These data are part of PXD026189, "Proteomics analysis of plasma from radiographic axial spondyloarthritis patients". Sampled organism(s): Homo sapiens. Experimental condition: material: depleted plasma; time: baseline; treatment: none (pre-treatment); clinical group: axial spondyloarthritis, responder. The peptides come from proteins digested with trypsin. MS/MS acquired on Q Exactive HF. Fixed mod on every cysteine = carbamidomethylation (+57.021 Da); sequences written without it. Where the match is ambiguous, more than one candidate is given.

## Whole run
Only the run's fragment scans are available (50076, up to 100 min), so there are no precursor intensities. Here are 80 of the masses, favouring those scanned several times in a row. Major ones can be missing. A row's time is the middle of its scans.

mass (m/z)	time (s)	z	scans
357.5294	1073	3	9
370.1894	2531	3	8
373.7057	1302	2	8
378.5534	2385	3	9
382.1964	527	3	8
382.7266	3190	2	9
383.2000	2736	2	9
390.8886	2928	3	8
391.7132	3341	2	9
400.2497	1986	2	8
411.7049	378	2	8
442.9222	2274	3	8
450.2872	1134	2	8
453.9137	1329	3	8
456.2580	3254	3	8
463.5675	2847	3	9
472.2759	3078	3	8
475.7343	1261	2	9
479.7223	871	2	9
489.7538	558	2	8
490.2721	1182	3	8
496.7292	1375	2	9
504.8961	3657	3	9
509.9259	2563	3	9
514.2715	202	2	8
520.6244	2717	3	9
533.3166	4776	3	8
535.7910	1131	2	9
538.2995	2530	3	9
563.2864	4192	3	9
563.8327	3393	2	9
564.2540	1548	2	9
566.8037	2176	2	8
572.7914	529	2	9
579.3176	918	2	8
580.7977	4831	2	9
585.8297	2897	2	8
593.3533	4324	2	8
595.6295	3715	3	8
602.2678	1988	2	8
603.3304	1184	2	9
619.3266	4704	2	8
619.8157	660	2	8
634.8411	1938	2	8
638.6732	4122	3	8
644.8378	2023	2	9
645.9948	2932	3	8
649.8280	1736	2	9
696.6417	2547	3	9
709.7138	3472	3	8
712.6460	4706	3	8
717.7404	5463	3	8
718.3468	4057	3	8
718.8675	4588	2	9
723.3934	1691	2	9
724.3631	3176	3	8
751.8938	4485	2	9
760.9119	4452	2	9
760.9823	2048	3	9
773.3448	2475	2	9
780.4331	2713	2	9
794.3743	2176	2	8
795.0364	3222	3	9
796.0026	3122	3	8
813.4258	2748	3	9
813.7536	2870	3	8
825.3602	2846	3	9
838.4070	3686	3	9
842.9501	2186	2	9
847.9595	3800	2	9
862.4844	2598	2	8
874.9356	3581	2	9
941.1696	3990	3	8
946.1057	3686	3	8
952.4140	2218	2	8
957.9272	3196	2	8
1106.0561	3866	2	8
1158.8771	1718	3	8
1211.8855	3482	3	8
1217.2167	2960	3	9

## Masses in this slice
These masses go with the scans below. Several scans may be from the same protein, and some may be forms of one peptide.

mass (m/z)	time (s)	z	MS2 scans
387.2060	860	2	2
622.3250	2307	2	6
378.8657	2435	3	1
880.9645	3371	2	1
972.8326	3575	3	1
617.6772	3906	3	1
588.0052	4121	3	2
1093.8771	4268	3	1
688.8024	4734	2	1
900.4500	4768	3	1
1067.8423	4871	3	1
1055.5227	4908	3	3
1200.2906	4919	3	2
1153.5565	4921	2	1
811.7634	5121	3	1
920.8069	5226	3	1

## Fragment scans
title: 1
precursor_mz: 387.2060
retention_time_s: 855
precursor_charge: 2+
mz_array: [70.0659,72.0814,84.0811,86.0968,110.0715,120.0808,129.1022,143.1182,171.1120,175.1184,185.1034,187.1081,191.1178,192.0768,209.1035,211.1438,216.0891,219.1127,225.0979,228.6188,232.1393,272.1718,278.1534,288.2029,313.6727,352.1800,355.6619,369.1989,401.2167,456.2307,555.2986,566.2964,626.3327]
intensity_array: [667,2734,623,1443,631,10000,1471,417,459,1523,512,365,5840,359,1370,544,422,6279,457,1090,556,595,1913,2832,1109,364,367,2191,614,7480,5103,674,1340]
Identified fragments:
72.0814 → V immonium
110.0715 → H immonium
120.0808 → F immonium
175.1184 → y1
187.1081 → internal SV
191.1178 → a2
219.1127 → b2
232.1393 → y2
278.1534 → y5²⁺
369.1989 → y3
555.2986 → y5
Ranking: {"AFSVHGR": "80%", "AFVSHGR": "10%"}
The peaks leave doubt about the order of one residue pair.

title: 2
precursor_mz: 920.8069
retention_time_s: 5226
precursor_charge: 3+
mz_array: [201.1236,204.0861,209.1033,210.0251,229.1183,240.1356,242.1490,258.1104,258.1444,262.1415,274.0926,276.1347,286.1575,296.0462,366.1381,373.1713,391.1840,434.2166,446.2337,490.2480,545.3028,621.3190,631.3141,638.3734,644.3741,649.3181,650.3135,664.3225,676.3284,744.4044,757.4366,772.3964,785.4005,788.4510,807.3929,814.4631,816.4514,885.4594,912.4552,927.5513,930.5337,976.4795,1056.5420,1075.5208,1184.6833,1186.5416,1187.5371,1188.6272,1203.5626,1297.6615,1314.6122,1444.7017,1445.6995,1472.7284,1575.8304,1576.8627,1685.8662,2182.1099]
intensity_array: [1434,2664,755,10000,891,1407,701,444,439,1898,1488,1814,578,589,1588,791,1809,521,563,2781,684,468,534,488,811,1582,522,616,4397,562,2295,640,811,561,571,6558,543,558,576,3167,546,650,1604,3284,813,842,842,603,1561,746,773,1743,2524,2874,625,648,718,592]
Identified fragments:
262.1415 → y2
373.1713 → y3-H2O
391.1840 → y3
446.2337 → b4
490.2480 → y4
545.3028 → b5
644.3741 → b6
676.3284 → y5
885.4594 → y7-H2O
976.4795 → b10
1075.5208 → y9
1186.5416 → y10-NH3
1187.5371 → y10-NH3 M+1
1188.6272 → b12
1203.5626 → y10
1314.6122 → y11-NH3
1444.7017 → y12
1445.6995 → y12 M+1
1685.8662 → y14
Ranking: {"GLFQVVSGGMVLQLQQGDQVWVEKD": "99%"}

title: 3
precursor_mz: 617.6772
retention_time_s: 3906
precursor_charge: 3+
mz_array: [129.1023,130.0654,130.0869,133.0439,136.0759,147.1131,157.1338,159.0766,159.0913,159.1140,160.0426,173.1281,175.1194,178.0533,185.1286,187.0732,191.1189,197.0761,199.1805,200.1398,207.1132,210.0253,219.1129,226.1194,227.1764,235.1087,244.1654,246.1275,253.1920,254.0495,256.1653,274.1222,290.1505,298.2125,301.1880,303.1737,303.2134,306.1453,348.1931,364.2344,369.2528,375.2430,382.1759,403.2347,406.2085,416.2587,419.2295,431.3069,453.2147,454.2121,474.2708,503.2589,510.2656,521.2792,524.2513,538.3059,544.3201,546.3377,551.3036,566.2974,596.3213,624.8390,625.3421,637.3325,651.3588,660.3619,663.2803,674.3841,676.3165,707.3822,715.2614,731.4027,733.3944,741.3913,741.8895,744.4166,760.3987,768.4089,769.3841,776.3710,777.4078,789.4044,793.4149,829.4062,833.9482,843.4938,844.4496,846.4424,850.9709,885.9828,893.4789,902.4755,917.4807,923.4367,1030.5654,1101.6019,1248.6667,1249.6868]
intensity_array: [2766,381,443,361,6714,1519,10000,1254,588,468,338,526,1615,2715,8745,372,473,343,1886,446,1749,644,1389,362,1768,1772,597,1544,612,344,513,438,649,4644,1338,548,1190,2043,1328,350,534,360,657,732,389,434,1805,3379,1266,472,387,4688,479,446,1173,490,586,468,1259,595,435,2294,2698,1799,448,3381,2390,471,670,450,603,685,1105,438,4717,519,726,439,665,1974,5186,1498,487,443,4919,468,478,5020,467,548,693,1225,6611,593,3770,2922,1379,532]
Identified fragments:
129.1023 → y1-H2O
130.0869 → y1-NH3
136.0759 → Y immonium
147.1131 → y1
157.1338 → a2
185.1286 → b2
191.1189 → internal AF-CO
199.1805 → internal LL-CO
207.1132 → internal AY-CO
219.1129 → internal AF
227.1764 → internal LL
235.1087 → internal AY
256.1653 → internal ALA
290.1505 → internal AFA
298.2125 → b3
303.2134 → y2
306.1453 → internal AYA
348.1931 → internal LAY
369.2528 → b4
382.1759 → internal YAF
403.2347 → internal AFAL
419.2295 → internal LAYA
431.3069 → y3
453.2147 → internal AYAF
546.3377 → y4
551.3036 → y10²⁺
624.8390 → y11²⁺
625.3421 → y11²⁺ M+1
651.3588 → y12-H2O²⁺
660.3619 → y12²⁺
741.8895 → y13²⁺
768.4089 → y14-H2O²⁺
777.4078 → y14²⁺
833.9482 → y15²⁺
844.4496 → b16-NH3²⁺
846.4424 → y7
917.4807 → y8
1030.5654 → y9
1101.6019 → y10
1248.6667 → y11
Ranking: {"ALLAYAFALAGN(deam)QDKRK": "55%", "ALLAYAFALAGNQ(deam)DKRK": "40%"}
Localization is not certain.

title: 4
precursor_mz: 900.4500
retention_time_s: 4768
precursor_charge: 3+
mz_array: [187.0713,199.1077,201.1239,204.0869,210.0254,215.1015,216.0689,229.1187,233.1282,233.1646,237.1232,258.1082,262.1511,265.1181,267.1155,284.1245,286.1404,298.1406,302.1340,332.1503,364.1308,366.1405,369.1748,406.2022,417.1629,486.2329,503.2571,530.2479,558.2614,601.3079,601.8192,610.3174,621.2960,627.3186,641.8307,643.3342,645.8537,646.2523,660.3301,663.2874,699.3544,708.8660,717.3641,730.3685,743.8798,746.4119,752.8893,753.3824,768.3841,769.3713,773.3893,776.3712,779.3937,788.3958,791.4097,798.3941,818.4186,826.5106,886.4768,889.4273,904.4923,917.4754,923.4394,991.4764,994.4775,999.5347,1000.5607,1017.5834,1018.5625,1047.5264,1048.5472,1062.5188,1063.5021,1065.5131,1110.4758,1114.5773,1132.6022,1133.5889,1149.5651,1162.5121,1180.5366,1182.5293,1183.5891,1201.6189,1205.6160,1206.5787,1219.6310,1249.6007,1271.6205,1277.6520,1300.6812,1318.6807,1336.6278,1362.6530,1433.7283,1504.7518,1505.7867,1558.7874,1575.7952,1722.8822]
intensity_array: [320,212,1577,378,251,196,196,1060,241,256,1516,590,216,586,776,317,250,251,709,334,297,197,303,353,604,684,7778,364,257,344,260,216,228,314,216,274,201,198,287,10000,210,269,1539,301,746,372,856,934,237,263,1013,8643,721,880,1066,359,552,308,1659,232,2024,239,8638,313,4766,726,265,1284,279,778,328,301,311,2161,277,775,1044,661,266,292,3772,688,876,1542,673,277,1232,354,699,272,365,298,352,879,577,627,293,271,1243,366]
Identified fragments: none made
Ranking: unidentified

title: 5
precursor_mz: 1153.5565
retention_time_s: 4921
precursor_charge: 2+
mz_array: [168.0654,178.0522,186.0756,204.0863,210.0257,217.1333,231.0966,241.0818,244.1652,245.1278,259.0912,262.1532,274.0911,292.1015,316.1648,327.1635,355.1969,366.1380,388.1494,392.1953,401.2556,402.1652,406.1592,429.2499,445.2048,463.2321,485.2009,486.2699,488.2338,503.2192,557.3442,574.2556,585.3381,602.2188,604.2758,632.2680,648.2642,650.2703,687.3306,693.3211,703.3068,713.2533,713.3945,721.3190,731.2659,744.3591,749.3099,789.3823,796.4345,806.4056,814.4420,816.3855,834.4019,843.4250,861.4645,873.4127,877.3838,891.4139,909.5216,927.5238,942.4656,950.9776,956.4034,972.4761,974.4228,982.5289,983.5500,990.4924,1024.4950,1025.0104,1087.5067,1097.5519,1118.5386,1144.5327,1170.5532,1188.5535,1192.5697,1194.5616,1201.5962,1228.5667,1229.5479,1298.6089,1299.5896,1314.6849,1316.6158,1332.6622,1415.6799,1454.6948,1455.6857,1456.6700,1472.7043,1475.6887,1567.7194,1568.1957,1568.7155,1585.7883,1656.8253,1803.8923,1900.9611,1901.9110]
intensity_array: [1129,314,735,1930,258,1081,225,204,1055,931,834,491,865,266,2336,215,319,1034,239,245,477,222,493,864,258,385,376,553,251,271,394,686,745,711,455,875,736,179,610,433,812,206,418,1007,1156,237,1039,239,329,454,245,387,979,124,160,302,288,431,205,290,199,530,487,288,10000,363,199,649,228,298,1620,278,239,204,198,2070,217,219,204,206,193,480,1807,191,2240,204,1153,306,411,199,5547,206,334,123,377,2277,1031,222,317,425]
Identified fragments:
217.1333 → internal FP-CO
231.0966 → a2
241.0818 → b2-H2O
244.1652 → y2
245.1278 → internal FP
259.0912 → b2
316.1648 → internal PFA
327.1635 → internal PQT
355.1969 → y3-H2O
388.1494 → b3-H2O
392.1953 → internal FPF
406.1592 → b3
429.2499 → internal PFAL
463.2321 → internal FPFA
485.2009 → b4-H2O
486.2699 → internal PFALG
488.2338 → y4
503.2192 → b4
585.3381 → internal PFALGV
602.2188 → internal PQTCD
632.2680 → b5-H2O
648.2642 → y5
693.3211 → a6
703.3068 → b6-H2O
721.3190 → b6
731.2659 → internal PQTCDE
749.3099 → y6
806.4056 → a7
816.3855 → b7-H2O
834.4019 → b7
873.4127 → b8-H2O
891.4139 → b8
942.4656 → y17-NH3²⁺
950.9776 → y17²⁺
956.4034 → y8-H2O
972.4761 → b9-H2O
974.4228 → y8
990.4924 → b9
1087.5067 → y9
1118.5386 → b10
1170.5532 → y10-H2O
1188.5535 → y10
1201.5962 → b11-H2O
1298.6089 → y11-H2O
1299.5896 → y11-NH3
1314.6849 → b12-H2O
1316.6158 → y11
1415.6799 → y12
1454.6948 → y13-H2O
1455.6857 → y13-NH3
1472.7043 → y13
1585.7883 → y14
1656.8253 → y15
1803.8923 → y16
1900.9611 → y17
Ranking: {"EEFPFALGVQTLPQTCDEPK": "99%"}

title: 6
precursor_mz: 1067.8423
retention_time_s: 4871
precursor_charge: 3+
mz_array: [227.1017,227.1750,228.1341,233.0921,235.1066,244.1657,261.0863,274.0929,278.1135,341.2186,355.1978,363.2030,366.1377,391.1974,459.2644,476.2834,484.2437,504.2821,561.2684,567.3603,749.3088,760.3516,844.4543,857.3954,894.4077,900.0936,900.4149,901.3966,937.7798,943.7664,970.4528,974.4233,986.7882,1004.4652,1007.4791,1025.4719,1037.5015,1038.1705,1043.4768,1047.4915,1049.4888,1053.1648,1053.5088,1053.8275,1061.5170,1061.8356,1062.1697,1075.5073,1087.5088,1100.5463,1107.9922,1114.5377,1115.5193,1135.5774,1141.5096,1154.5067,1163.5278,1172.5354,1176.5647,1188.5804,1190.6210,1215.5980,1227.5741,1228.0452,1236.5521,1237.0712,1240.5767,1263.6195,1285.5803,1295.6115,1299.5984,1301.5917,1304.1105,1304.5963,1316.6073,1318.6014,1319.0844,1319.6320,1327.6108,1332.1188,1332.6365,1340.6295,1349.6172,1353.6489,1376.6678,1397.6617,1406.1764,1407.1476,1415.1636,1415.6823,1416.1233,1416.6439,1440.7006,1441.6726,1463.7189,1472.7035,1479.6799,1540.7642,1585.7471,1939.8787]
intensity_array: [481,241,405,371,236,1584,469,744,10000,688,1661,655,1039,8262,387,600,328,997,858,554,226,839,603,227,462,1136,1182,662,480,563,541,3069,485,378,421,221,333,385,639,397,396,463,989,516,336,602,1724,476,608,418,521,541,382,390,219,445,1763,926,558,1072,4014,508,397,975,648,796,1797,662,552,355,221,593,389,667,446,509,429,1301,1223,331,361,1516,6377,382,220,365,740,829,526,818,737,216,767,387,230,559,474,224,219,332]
Against scan 5, this peptide measures about 895.41 Da heavier. Recurring here: that scan's y2, y6, y8, y9, y11, y12 and y13. Moved by the same mass: that scan's b2 to 1154.5067 (b9 here), b3 to 1301.5917 (b10 here).
Identified fragments:
227.1017 → internal PE
227.1750 → internal IL
228.1341 → internal NI
244.1657 → y2
261.0863 → b2-NH3
278.1135 → b2
341.2186 → internal NIL
355.1978 → y3-H2O
363.2030 → a3
391.1974 → b3
476.2834 → a4
484.2437 → internal PEKE
504.2821 → b4
749.3088 → y6
937.7798 → y24³⁺
974.4233 → y8
1007.4791 → b17²⁺
1049.4888 → b18-NH3²⁺
1061.8356 → precursor-H2O³⁺
1062.1697 → precursor-NH3³⁺
1087.5088 → y9
1107.9922 → y19²⁺
1114.5377 → b19²⁺
1154.5067 → b9
1163.5278 → y20-H2O²⁺
1172.5354 → y20²⁺
1227.5741 → y21-H2O²⁺
1228.0452 → y21-NH3²⁺
1236.5521 → y21²⁺
1299.5984 → y11-NH3
1301.5917 → b10
1316.6073 → y11
1340.6295 → y23-H2O²⁺
1349.6172 → y23²⁺
1397.6617 → y12-H2O
1406.1764 → y24²⁺
1415.1636 → b24²⁺
1415.6823 → y12
1472.7035 → y13
1479.6799 → b25²⁺
Ranking: {"YNILPEKEEFPFALGVQTLPQTCDEPK and a calcium ion in place of two protons (+37.947 Da), position not fixed by the fragments": "90%"}

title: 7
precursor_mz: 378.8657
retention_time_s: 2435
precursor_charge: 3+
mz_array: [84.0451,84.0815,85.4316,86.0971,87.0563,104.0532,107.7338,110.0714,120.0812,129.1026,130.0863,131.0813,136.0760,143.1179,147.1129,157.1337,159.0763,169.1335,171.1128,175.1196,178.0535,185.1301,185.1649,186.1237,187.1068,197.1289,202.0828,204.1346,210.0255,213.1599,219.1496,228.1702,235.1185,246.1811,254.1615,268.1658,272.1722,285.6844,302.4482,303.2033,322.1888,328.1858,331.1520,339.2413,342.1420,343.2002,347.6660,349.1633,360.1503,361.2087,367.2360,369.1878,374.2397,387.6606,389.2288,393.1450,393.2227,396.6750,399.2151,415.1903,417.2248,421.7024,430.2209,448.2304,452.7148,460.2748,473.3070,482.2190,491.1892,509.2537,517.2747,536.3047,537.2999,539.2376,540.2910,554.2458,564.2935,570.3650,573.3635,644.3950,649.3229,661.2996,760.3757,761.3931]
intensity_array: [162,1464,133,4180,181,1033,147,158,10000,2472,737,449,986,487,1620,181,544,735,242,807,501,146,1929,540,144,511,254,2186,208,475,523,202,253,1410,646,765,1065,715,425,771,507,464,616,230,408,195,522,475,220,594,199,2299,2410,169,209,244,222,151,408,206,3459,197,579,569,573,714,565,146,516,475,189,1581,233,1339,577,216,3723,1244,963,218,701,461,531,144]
Identified fragments:
84.0815 → K-NH3 immonium
86.0971 → L/I immonium
87.0563 → N immonium
104.0532 → M immonium
129.1026 → y1-H2O
130.0863 → y1-NH3
131.0813 → a2
147.1129 → y1
159.0763 → b2
228.1702 → y2-H2O
246.1811 → y2
342.1420 → b4-H2O
343.2002 → y3-H2O
360.1503 → b4
361.2087 → y3
460.2748 → y4
491.1892 → b5
573.3635 → y5
644.3950 → y6
Ranking: {"SASNMAIVDVK": "99%"}
Probable second peptide in the scan: RPYFPVAVGK [z=3] - y2 204.1346, b2 254.1615, y3 303.2033, y4 374.2397, b3 417.2248, y5 473.3070, b4 564.2935

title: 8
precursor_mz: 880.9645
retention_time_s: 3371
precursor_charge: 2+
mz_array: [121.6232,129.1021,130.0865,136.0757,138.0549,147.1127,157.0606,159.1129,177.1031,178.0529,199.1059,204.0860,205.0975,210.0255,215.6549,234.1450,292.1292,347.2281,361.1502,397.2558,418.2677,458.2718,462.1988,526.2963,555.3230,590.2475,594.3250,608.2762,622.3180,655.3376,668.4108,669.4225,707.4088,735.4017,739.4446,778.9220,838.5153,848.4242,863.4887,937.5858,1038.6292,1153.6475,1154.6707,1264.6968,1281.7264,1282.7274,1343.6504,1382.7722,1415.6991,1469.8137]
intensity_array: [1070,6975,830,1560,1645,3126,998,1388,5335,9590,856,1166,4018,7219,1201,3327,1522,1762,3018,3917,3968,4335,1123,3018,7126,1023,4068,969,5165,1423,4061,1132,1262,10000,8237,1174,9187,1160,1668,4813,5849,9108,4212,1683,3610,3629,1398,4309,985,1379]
Identified fragments:
129.1021 → y1-H2O
130.0865 → y1-NH3
147.1127 → y1
177.1031 → a2
205.0975 → b2
234.1450 → y2
292.1292 → b3
347.2281 → y3
361.1502 → b4-H2O
418.2677 → y4
462.1988 → b5-H2O
555.3230 → y5
590.2475 → b6-H2O
608.2762 → b6
668.4108 → y6
735.4017 → y14²⁺
739.4446 → y7
778.9220 → y15²⁺
838.5153 → y8
937.5858 → y9
1038.6292 → y10
1153.6475 → y11
1264.6968 → y12-NH3
1281.7264 → y12
1282.7274 → y12 M+1
1343.6504 → b13
1382.7722 → y13
1469.8137 → y14
Ranking: {"GFSSTQDTVVALHALSK": "99%"}

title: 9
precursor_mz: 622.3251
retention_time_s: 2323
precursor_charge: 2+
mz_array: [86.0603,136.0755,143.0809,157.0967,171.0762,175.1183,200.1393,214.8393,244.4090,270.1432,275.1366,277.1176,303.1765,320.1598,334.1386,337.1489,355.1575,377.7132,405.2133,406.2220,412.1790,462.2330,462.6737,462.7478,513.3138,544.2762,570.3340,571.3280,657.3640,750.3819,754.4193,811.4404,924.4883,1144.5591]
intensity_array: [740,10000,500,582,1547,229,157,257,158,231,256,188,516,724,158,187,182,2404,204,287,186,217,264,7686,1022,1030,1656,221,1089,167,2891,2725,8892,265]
Identified fragments:
136.0755 → Y immonium
143.0809 → internal P(ox)G-CO
157.0967 → b2
171.0762 → internal P(ox)G
175.1183 → y1
277.1176 → internal YP(ox)
303.1765 → y3
320.1598 → b3
334.1386 → internal GYP(ox)
355.1575 → internal P(ox)GPS
377.7132 → y8²⁺
406.2220 → y9²⁺
412.1790 → internal P(ox)GPSG
462.7478 → y10²⁺
513.3138 → y5
544.2762 → y11²⁺
570.3340 → y6
657.3640 → y7
754.4193 → y8
811.4404 → y9
924.4883 → y10
Ranking: {"VGYP(ox)GPSGPLGAR": "90%"}

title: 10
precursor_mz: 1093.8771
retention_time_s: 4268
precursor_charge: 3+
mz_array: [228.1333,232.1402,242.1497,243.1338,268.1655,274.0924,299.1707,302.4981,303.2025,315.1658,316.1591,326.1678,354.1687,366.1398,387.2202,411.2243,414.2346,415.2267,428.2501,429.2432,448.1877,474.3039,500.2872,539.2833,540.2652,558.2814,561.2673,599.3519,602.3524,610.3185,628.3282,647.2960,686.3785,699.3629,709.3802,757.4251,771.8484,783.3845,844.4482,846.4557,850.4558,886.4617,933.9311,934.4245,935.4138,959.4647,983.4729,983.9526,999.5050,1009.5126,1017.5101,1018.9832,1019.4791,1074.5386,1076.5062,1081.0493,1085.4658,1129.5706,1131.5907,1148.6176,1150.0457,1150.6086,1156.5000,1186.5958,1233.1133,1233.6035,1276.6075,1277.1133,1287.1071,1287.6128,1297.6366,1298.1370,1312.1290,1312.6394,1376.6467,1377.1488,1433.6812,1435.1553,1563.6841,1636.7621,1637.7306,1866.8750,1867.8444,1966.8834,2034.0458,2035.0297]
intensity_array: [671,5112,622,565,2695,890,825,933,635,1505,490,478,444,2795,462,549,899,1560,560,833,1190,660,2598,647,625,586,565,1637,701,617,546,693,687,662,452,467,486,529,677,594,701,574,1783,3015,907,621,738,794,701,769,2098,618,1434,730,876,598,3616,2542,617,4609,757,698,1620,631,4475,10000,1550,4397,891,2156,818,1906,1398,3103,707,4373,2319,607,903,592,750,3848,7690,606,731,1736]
Identified fragments:
228.1333 → internal VQ
232.1402 → y2
242.1497 → internal QL
243.1338 → internal LE
268.1655 → b3-H2O
315.1658 → internal SVQ
414.2346 → b4
428.2501 → internal SVQL
500.2872 → internal PAFLA
599.3519 → internal PAFLAV
709.3802 → b7-H2O
771.8484 → y13²⁺
934.4245 → y16²⁺
983.9526 → y17²⁺
1019.4791 → y18²⁺
1085.4658 → y9
1129.5706 → b11
1156.5000 → y10
1233.6035 → y22²⁺
1277.1133 → y23²⁺
1312.6394 → y24²⁺
1377.1488 → y25²⁺
1433.6812 → y26²⁺
1867.8444 → y16
1966.8834 → y17
Ranking: {"VSVQLEASPAFLAVPVEKEQ(deam)APHCICAN(deam)GR": "85%"}

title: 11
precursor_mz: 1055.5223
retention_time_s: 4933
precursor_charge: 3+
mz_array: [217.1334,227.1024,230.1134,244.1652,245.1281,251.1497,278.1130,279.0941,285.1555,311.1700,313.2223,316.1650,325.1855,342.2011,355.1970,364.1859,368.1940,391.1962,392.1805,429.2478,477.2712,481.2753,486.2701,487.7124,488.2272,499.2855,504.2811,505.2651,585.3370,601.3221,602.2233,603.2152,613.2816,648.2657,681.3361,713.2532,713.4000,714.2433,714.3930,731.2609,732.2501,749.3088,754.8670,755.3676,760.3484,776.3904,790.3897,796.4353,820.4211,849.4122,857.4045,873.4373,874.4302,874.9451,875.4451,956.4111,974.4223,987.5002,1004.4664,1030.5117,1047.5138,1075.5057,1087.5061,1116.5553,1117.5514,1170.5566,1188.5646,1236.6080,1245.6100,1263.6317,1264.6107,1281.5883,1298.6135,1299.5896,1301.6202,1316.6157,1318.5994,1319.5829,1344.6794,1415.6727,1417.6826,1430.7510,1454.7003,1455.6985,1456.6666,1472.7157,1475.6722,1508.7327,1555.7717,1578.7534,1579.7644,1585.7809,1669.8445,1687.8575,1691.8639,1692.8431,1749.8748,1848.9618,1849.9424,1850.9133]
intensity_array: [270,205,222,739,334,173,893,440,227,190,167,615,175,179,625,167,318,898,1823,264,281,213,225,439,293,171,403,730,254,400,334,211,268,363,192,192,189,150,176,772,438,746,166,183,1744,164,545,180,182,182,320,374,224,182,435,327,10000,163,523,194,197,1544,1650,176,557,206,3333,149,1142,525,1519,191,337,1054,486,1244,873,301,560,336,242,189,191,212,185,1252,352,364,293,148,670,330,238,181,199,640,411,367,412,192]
Identified fragments: none made
Ranking: unknown

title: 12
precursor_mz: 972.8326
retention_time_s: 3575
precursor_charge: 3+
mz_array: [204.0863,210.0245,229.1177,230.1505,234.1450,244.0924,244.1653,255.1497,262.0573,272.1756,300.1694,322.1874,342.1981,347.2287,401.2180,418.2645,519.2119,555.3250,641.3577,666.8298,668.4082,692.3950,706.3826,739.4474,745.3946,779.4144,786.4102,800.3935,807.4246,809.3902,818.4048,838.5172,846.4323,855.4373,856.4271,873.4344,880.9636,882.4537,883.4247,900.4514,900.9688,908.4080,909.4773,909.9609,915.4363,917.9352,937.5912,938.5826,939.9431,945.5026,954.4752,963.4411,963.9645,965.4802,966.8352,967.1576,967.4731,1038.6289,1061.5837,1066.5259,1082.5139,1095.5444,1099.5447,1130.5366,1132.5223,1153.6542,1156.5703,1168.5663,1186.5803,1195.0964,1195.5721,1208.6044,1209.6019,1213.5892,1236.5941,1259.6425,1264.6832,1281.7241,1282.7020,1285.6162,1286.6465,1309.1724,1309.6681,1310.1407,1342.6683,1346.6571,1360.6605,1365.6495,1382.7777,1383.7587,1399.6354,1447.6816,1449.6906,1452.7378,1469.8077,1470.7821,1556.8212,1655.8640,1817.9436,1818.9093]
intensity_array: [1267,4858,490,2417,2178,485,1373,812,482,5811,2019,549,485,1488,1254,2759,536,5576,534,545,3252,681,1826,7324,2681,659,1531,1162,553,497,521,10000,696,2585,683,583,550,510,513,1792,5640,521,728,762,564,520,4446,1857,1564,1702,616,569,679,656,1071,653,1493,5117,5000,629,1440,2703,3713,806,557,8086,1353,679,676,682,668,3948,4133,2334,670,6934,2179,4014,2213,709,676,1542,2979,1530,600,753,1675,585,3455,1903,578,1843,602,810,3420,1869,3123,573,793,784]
Identified fragments:
230.1505 → internal TK
234.1450 → y2
244.0924 → internal Q(deam)N
272.1756 → a2
300.1694 → b2
322.1874 → internal ALH
347.2287 → y3
401.2180 → b3
418.2645 → y4
555.3250 → y5
641.3577 → y12²⁺
668.4082 → y6
739.4474 → y7
786.4102 → b6
809.3902 → b15-H2O²⁺
818.4048 → b15²⁺
838.5172 → y8
880.9636 → y17²⁺
882.4537 → b7-H2O
883.4247 → b7-NH3
900.4514 → b7
900.9688 → y18-NH3²⁺
909.4773 → y18²⁺
937.5912 → y9
939.9431 → b17²⁺
954.4752 → b8-NH3
966.8352 → precursor-H2O³⁺
967.1576 → precursor-NH3³⁺
1038.6289 → y10
1082.5139 → b9-NH3
1099.5447 → b9
1153.6542 → y11
1156.5703 → b10
1195.5721 → b11-H2O
1213.5892 → b11
1264.6832 → y12-NH3
1281.7241 → y12
1285.6162 → b24²⁺
1309.1724 → y25²⁺
1309.6681 → y25²⁺ M+1
1342.6683 → b12-H2O
1360.6605 → b12
1382.7777 → y13
1447.6816 → b13
1469.8077 → y14
1556.8212 → y15
1817.9436 → y18
Ranking: {"WITKQQ(deam)NAQGGFSSTQDTVVALHALSK": "45%", "WITKQ(deam)QNAQGGFSSTQDTVVALHALSK": "40%", "WITKQQN(deam)AQGGFSSTQDTVVALHALSK": "10%"}
Localization is not certain.

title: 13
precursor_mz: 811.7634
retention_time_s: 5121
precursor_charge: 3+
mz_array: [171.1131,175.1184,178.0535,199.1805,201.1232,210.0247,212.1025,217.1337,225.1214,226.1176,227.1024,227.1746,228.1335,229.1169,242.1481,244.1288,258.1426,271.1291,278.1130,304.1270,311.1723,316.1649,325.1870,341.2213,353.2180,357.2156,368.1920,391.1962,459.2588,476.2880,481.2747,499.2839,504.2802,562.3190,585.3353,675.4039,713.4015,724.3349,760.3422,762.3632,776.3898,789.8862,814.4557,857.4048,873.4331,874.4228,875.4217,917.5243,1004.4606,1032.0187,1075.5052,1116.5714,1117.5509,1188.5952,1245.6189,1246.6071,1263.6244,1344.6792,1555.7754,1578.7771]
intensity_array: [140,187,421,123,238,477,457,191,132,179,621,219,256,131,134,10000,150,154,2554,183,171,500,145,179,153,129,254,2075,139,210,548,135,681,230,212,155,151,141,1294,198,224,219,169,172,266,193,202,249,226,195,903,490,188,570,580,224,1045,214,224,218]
Compared with scan 6, the neutral mass is about 768.24 Da lighter. Shared peaks include scan 6's b2, b3 and b4.
Identified fragments:
171.1131 → internal LG
199.1805 → internal IL-CO
226.1176 → y2-H2O
227.1024 → y2-NH3
227.1746 → internal IL
228.1335 → internal NI
242.1481 → internal ALG
244.1288 → y2
258.1426 → internal EK
278.1130 → b2
316.1649 → internal PFA
357.2156 → y3
391.1962 → b3
476.2880 → a4
504.2802 → b4
585.3353 → internal PFALGV
789.8862 → b13²⁺
1245.6189 → b10-H2O
1246.6071 → b10-NH3
1263.6244 → b10
1578.7771 → b13
Ranking: {"YNILPEKEEFPFALGVQTLPQ": "90%"}

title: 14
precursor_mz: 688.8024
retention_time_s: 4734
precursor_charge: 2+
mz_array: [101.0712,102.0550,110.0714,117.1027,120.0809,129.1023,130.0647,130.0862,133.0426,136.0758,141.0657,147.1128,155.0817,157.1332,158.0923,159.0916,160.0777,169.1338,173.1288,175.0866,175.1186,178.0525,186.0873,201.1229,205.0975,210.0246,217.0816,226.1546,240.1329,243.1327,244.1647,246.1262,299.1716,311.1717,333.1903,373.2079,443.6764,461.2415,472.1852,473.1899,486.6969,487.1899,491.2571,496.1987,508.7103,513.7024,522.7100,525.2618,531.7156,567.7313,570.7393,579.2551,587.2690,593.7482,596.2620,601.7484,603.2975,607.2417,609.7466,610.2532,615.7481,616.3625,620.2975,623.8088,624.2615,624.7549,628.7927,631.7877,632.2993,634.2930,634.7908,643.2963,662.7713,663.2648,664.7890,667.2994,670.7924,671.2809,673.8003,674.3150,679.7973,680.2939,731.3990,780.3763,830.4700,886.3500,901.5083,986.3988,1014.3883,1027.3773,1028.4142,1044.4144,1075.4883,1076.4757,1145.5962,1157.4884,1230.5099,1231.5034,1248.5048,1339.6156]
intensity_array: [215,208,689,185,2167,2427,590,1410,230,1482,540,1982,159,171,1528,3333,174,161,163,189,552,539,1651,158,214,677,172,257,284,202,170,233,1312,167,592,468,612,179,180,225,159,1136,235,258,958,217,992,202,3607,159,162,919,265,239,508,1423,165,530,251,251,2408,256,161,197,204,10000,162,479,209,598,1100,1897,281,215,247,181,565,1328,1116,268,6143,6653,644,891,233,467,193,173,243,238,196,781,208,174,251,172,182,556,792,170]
Identified fragments:
120.0809 → F immonium
129.1023 → y1-H2O
130.0862 → y1-NH3
133.0426 → C(cam) immonium
147.1128 → y1
158.0923 → a2
159.0916 → W immonium
186.0873 → b2
299.1716 → b3
333.1903 → y2
491.2571 → y4
587.2690 → y9-H2O²⁺
596.2620 → y9²⁺
631.7877 → y10²⁺
679.7973 → precursor-H2O²⁺
680.2939 → precursor-NH3²⁺
886.3500 → b7
1027.3773 → b9-NH3
1044.4144 → b9
1230.5099 → b10
Ranking: {"NALFCLESAWK, carrying a calcium ion in place of two protons (+37.947 Da) at an undetermined site": "90%"}

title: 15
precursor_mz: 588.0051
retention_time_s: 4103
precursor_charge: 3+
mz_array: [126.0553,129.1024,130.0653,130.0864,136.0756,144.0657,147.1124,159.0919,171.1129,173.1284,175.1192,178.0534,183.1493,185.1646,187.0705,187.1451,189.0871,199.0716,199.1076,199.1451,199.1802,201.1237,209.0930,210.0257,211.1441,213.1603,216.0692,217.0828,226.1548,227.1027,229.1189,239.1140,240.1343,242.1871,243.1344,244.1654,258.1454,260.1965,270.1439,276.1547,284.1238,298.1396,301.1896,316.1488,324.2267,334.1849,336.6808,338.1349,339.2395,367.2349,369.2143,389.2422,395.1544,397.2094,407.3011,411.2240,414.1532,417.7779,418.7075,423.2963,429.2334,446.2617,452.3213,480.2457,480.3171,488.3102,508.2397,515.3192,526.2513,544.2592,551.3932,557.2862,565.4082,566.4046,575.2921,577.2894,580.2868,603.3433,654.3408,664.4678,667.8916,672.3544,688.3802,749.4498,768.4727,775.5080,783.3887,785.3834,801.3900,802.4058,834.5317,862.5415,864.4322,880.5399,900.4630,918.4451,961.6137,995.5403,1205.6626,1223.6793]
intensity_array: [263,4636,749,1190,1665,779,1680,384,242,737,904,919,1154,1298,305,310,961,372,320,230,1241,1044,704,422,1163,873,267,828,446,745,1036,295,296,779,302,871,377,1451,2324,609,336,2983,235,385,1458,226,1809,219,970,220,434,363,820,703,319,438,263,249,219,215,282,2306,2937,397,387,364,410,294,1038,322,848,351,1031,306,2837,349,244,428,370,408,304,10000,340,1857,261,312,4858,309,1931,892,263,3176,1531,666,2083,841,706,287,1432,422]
Identified fragments: none made
Ranking: not identified

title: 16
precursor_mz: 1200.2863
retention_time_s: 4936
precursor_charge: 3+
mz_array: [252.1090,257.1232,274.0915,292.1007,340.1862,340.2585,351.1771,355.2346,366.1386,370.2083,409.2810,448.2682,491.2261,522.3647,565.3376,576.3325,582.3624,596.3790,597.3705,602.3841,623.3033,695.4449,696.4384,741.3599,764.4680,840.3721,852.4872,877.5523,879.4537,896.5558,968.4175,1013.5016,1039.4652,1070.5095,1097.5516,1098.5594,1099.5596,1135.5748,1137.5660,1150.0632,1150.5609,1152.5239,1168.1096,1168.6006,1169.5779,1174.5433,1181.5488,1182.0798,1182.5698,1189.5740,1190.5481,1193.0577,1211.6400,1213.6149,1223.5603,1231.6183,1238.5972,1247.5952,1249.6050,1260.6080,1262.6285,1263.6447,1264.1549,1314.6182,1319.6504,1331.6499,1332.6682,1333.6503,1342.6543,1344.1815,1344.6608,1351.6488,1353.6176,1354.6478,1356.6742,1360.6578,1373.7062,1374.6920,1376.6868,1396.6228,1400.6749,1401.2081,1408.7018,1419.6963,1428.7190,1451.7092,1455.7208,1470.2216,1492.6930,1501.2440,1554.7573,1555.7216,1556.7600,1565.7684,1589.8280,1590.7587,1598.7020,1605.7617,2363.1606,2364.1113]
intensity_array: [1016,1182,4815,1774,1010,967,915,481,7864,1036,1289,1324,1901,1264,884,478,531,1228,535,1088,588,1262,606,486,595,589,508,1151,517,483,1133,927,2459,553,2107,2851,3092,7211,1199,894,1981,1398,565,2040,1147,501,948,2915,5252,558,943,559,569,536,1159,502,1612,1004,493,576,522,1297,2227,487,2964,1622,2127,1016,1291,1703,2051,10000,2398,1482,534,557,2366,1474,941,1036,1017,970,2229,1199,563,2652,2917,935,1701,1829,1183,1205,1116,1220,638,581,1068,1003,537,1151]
Identified fragments:
340.1862 → internal LPE
340.2585 → b3
355.2346 → internal LLQ
448.2682 → y4
576.3325 → y5
597.3705 → b5
623.3033 → internal PELPGE
696.4384 → b6
852.4872 → y7
896.5558 → b8
1150.0632 → y21-CH4SO²⁺
1150.5609 → y21-CH4SO²⁺ M+1
1168.6006 → y10
1182.0798 → y21²⁺
1238.5972 → y22²⁺
1319.6504 → y24-CH4SO²⁺
1342.6543 → y24-H2O²⁺
1351.6488 → y24²⁺
1354.6478 → y12
1373.7062 → b25²⁺
1451.7092 → y26²⁺
1455.7208 → y13
1501.2440 → y27²⁺
1554.7573 → y14
1556.7600 → y28-H2O²⁺
1565.7684 → y28²⁺
2363.1606 → y21
Ranking: {"LLLQQ(deam)VSLPELPGEYSM(ox)KVTGEGCVYLQTSLK with an M+1 precursor": "80%", "LLLQ(deam)QVSLPELPGEYSM(ox)KVTGEGCVYLQTSLK with an M+1 precursor": "10%"}

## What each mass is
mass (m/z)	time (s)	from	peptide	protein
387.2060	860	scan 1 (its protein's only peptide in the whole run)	AFSVHGR (uncertain)	ZNF607, if the peptide is right (rests on one peptide)
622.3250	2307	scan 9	VGYP(ox)GPSGPLGAR	C1QA
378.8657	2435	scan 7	SASNMAIVDVK	A2M
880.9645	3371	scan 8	GFSSTQDTVVALHALSK	A2M
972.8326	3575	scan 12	WITKQQ(deam)NAQGGFSSTQDTVVALHALSK (site uncertain)	A2M
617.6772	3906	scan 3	ALLAYAFALAGN(deam)QDKRK (site uncertain)	A2M
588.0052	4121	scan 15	unknown	-
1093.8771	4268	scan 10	VSVQLEASPAFLAVPVEKEQ(deam)APHCICAN(deam)GR	A2M
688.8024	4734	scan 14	NALFCLESAWK with a calcium ion in place of two protons (+37.947 Da); the site is not settled	A2M
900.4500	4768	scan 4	unknown	-
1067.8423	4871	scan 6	YNILPEKEEFPFALGVQTLPQTCDEPK + a calcium ion in place of two protons (+37.947 Da) (site open)	A2M
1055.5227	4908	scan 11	unknown	-
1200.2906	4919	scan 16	LLLQQ(deam)VSLPELPGEYSM(ox)KVTGEGCVYLQTSLK with an M+1 precursor (uncertain)	A2M
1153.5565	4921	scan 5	EEFPFALGVQTLPQTCDEPK	A2M
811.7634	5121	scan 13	YNILPEKEEFPFALGVQTLPQ	A2M
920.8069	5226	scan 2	GLFQVVSGGMVLQLQQGDQVWVEKD	C1QA

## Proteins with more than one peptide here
- Scans 2 and 9: 2 peptides of Complement C1q subcomponent subunit A (C1QA, P02745). These scans cover residues 82-94 and 196-220 of its 245 residues.
- Scans 3, 5, 6, 7, 8, 10, 12, 13, 14 and 16: 10 peptides of Alpha-2-macroglobulin (A2M, P01023). These scans cover residues 824-853, 1123-1133, 1148-1164, 1237-1263, 1298-1356 and 1374-1384 of its 1474 residues.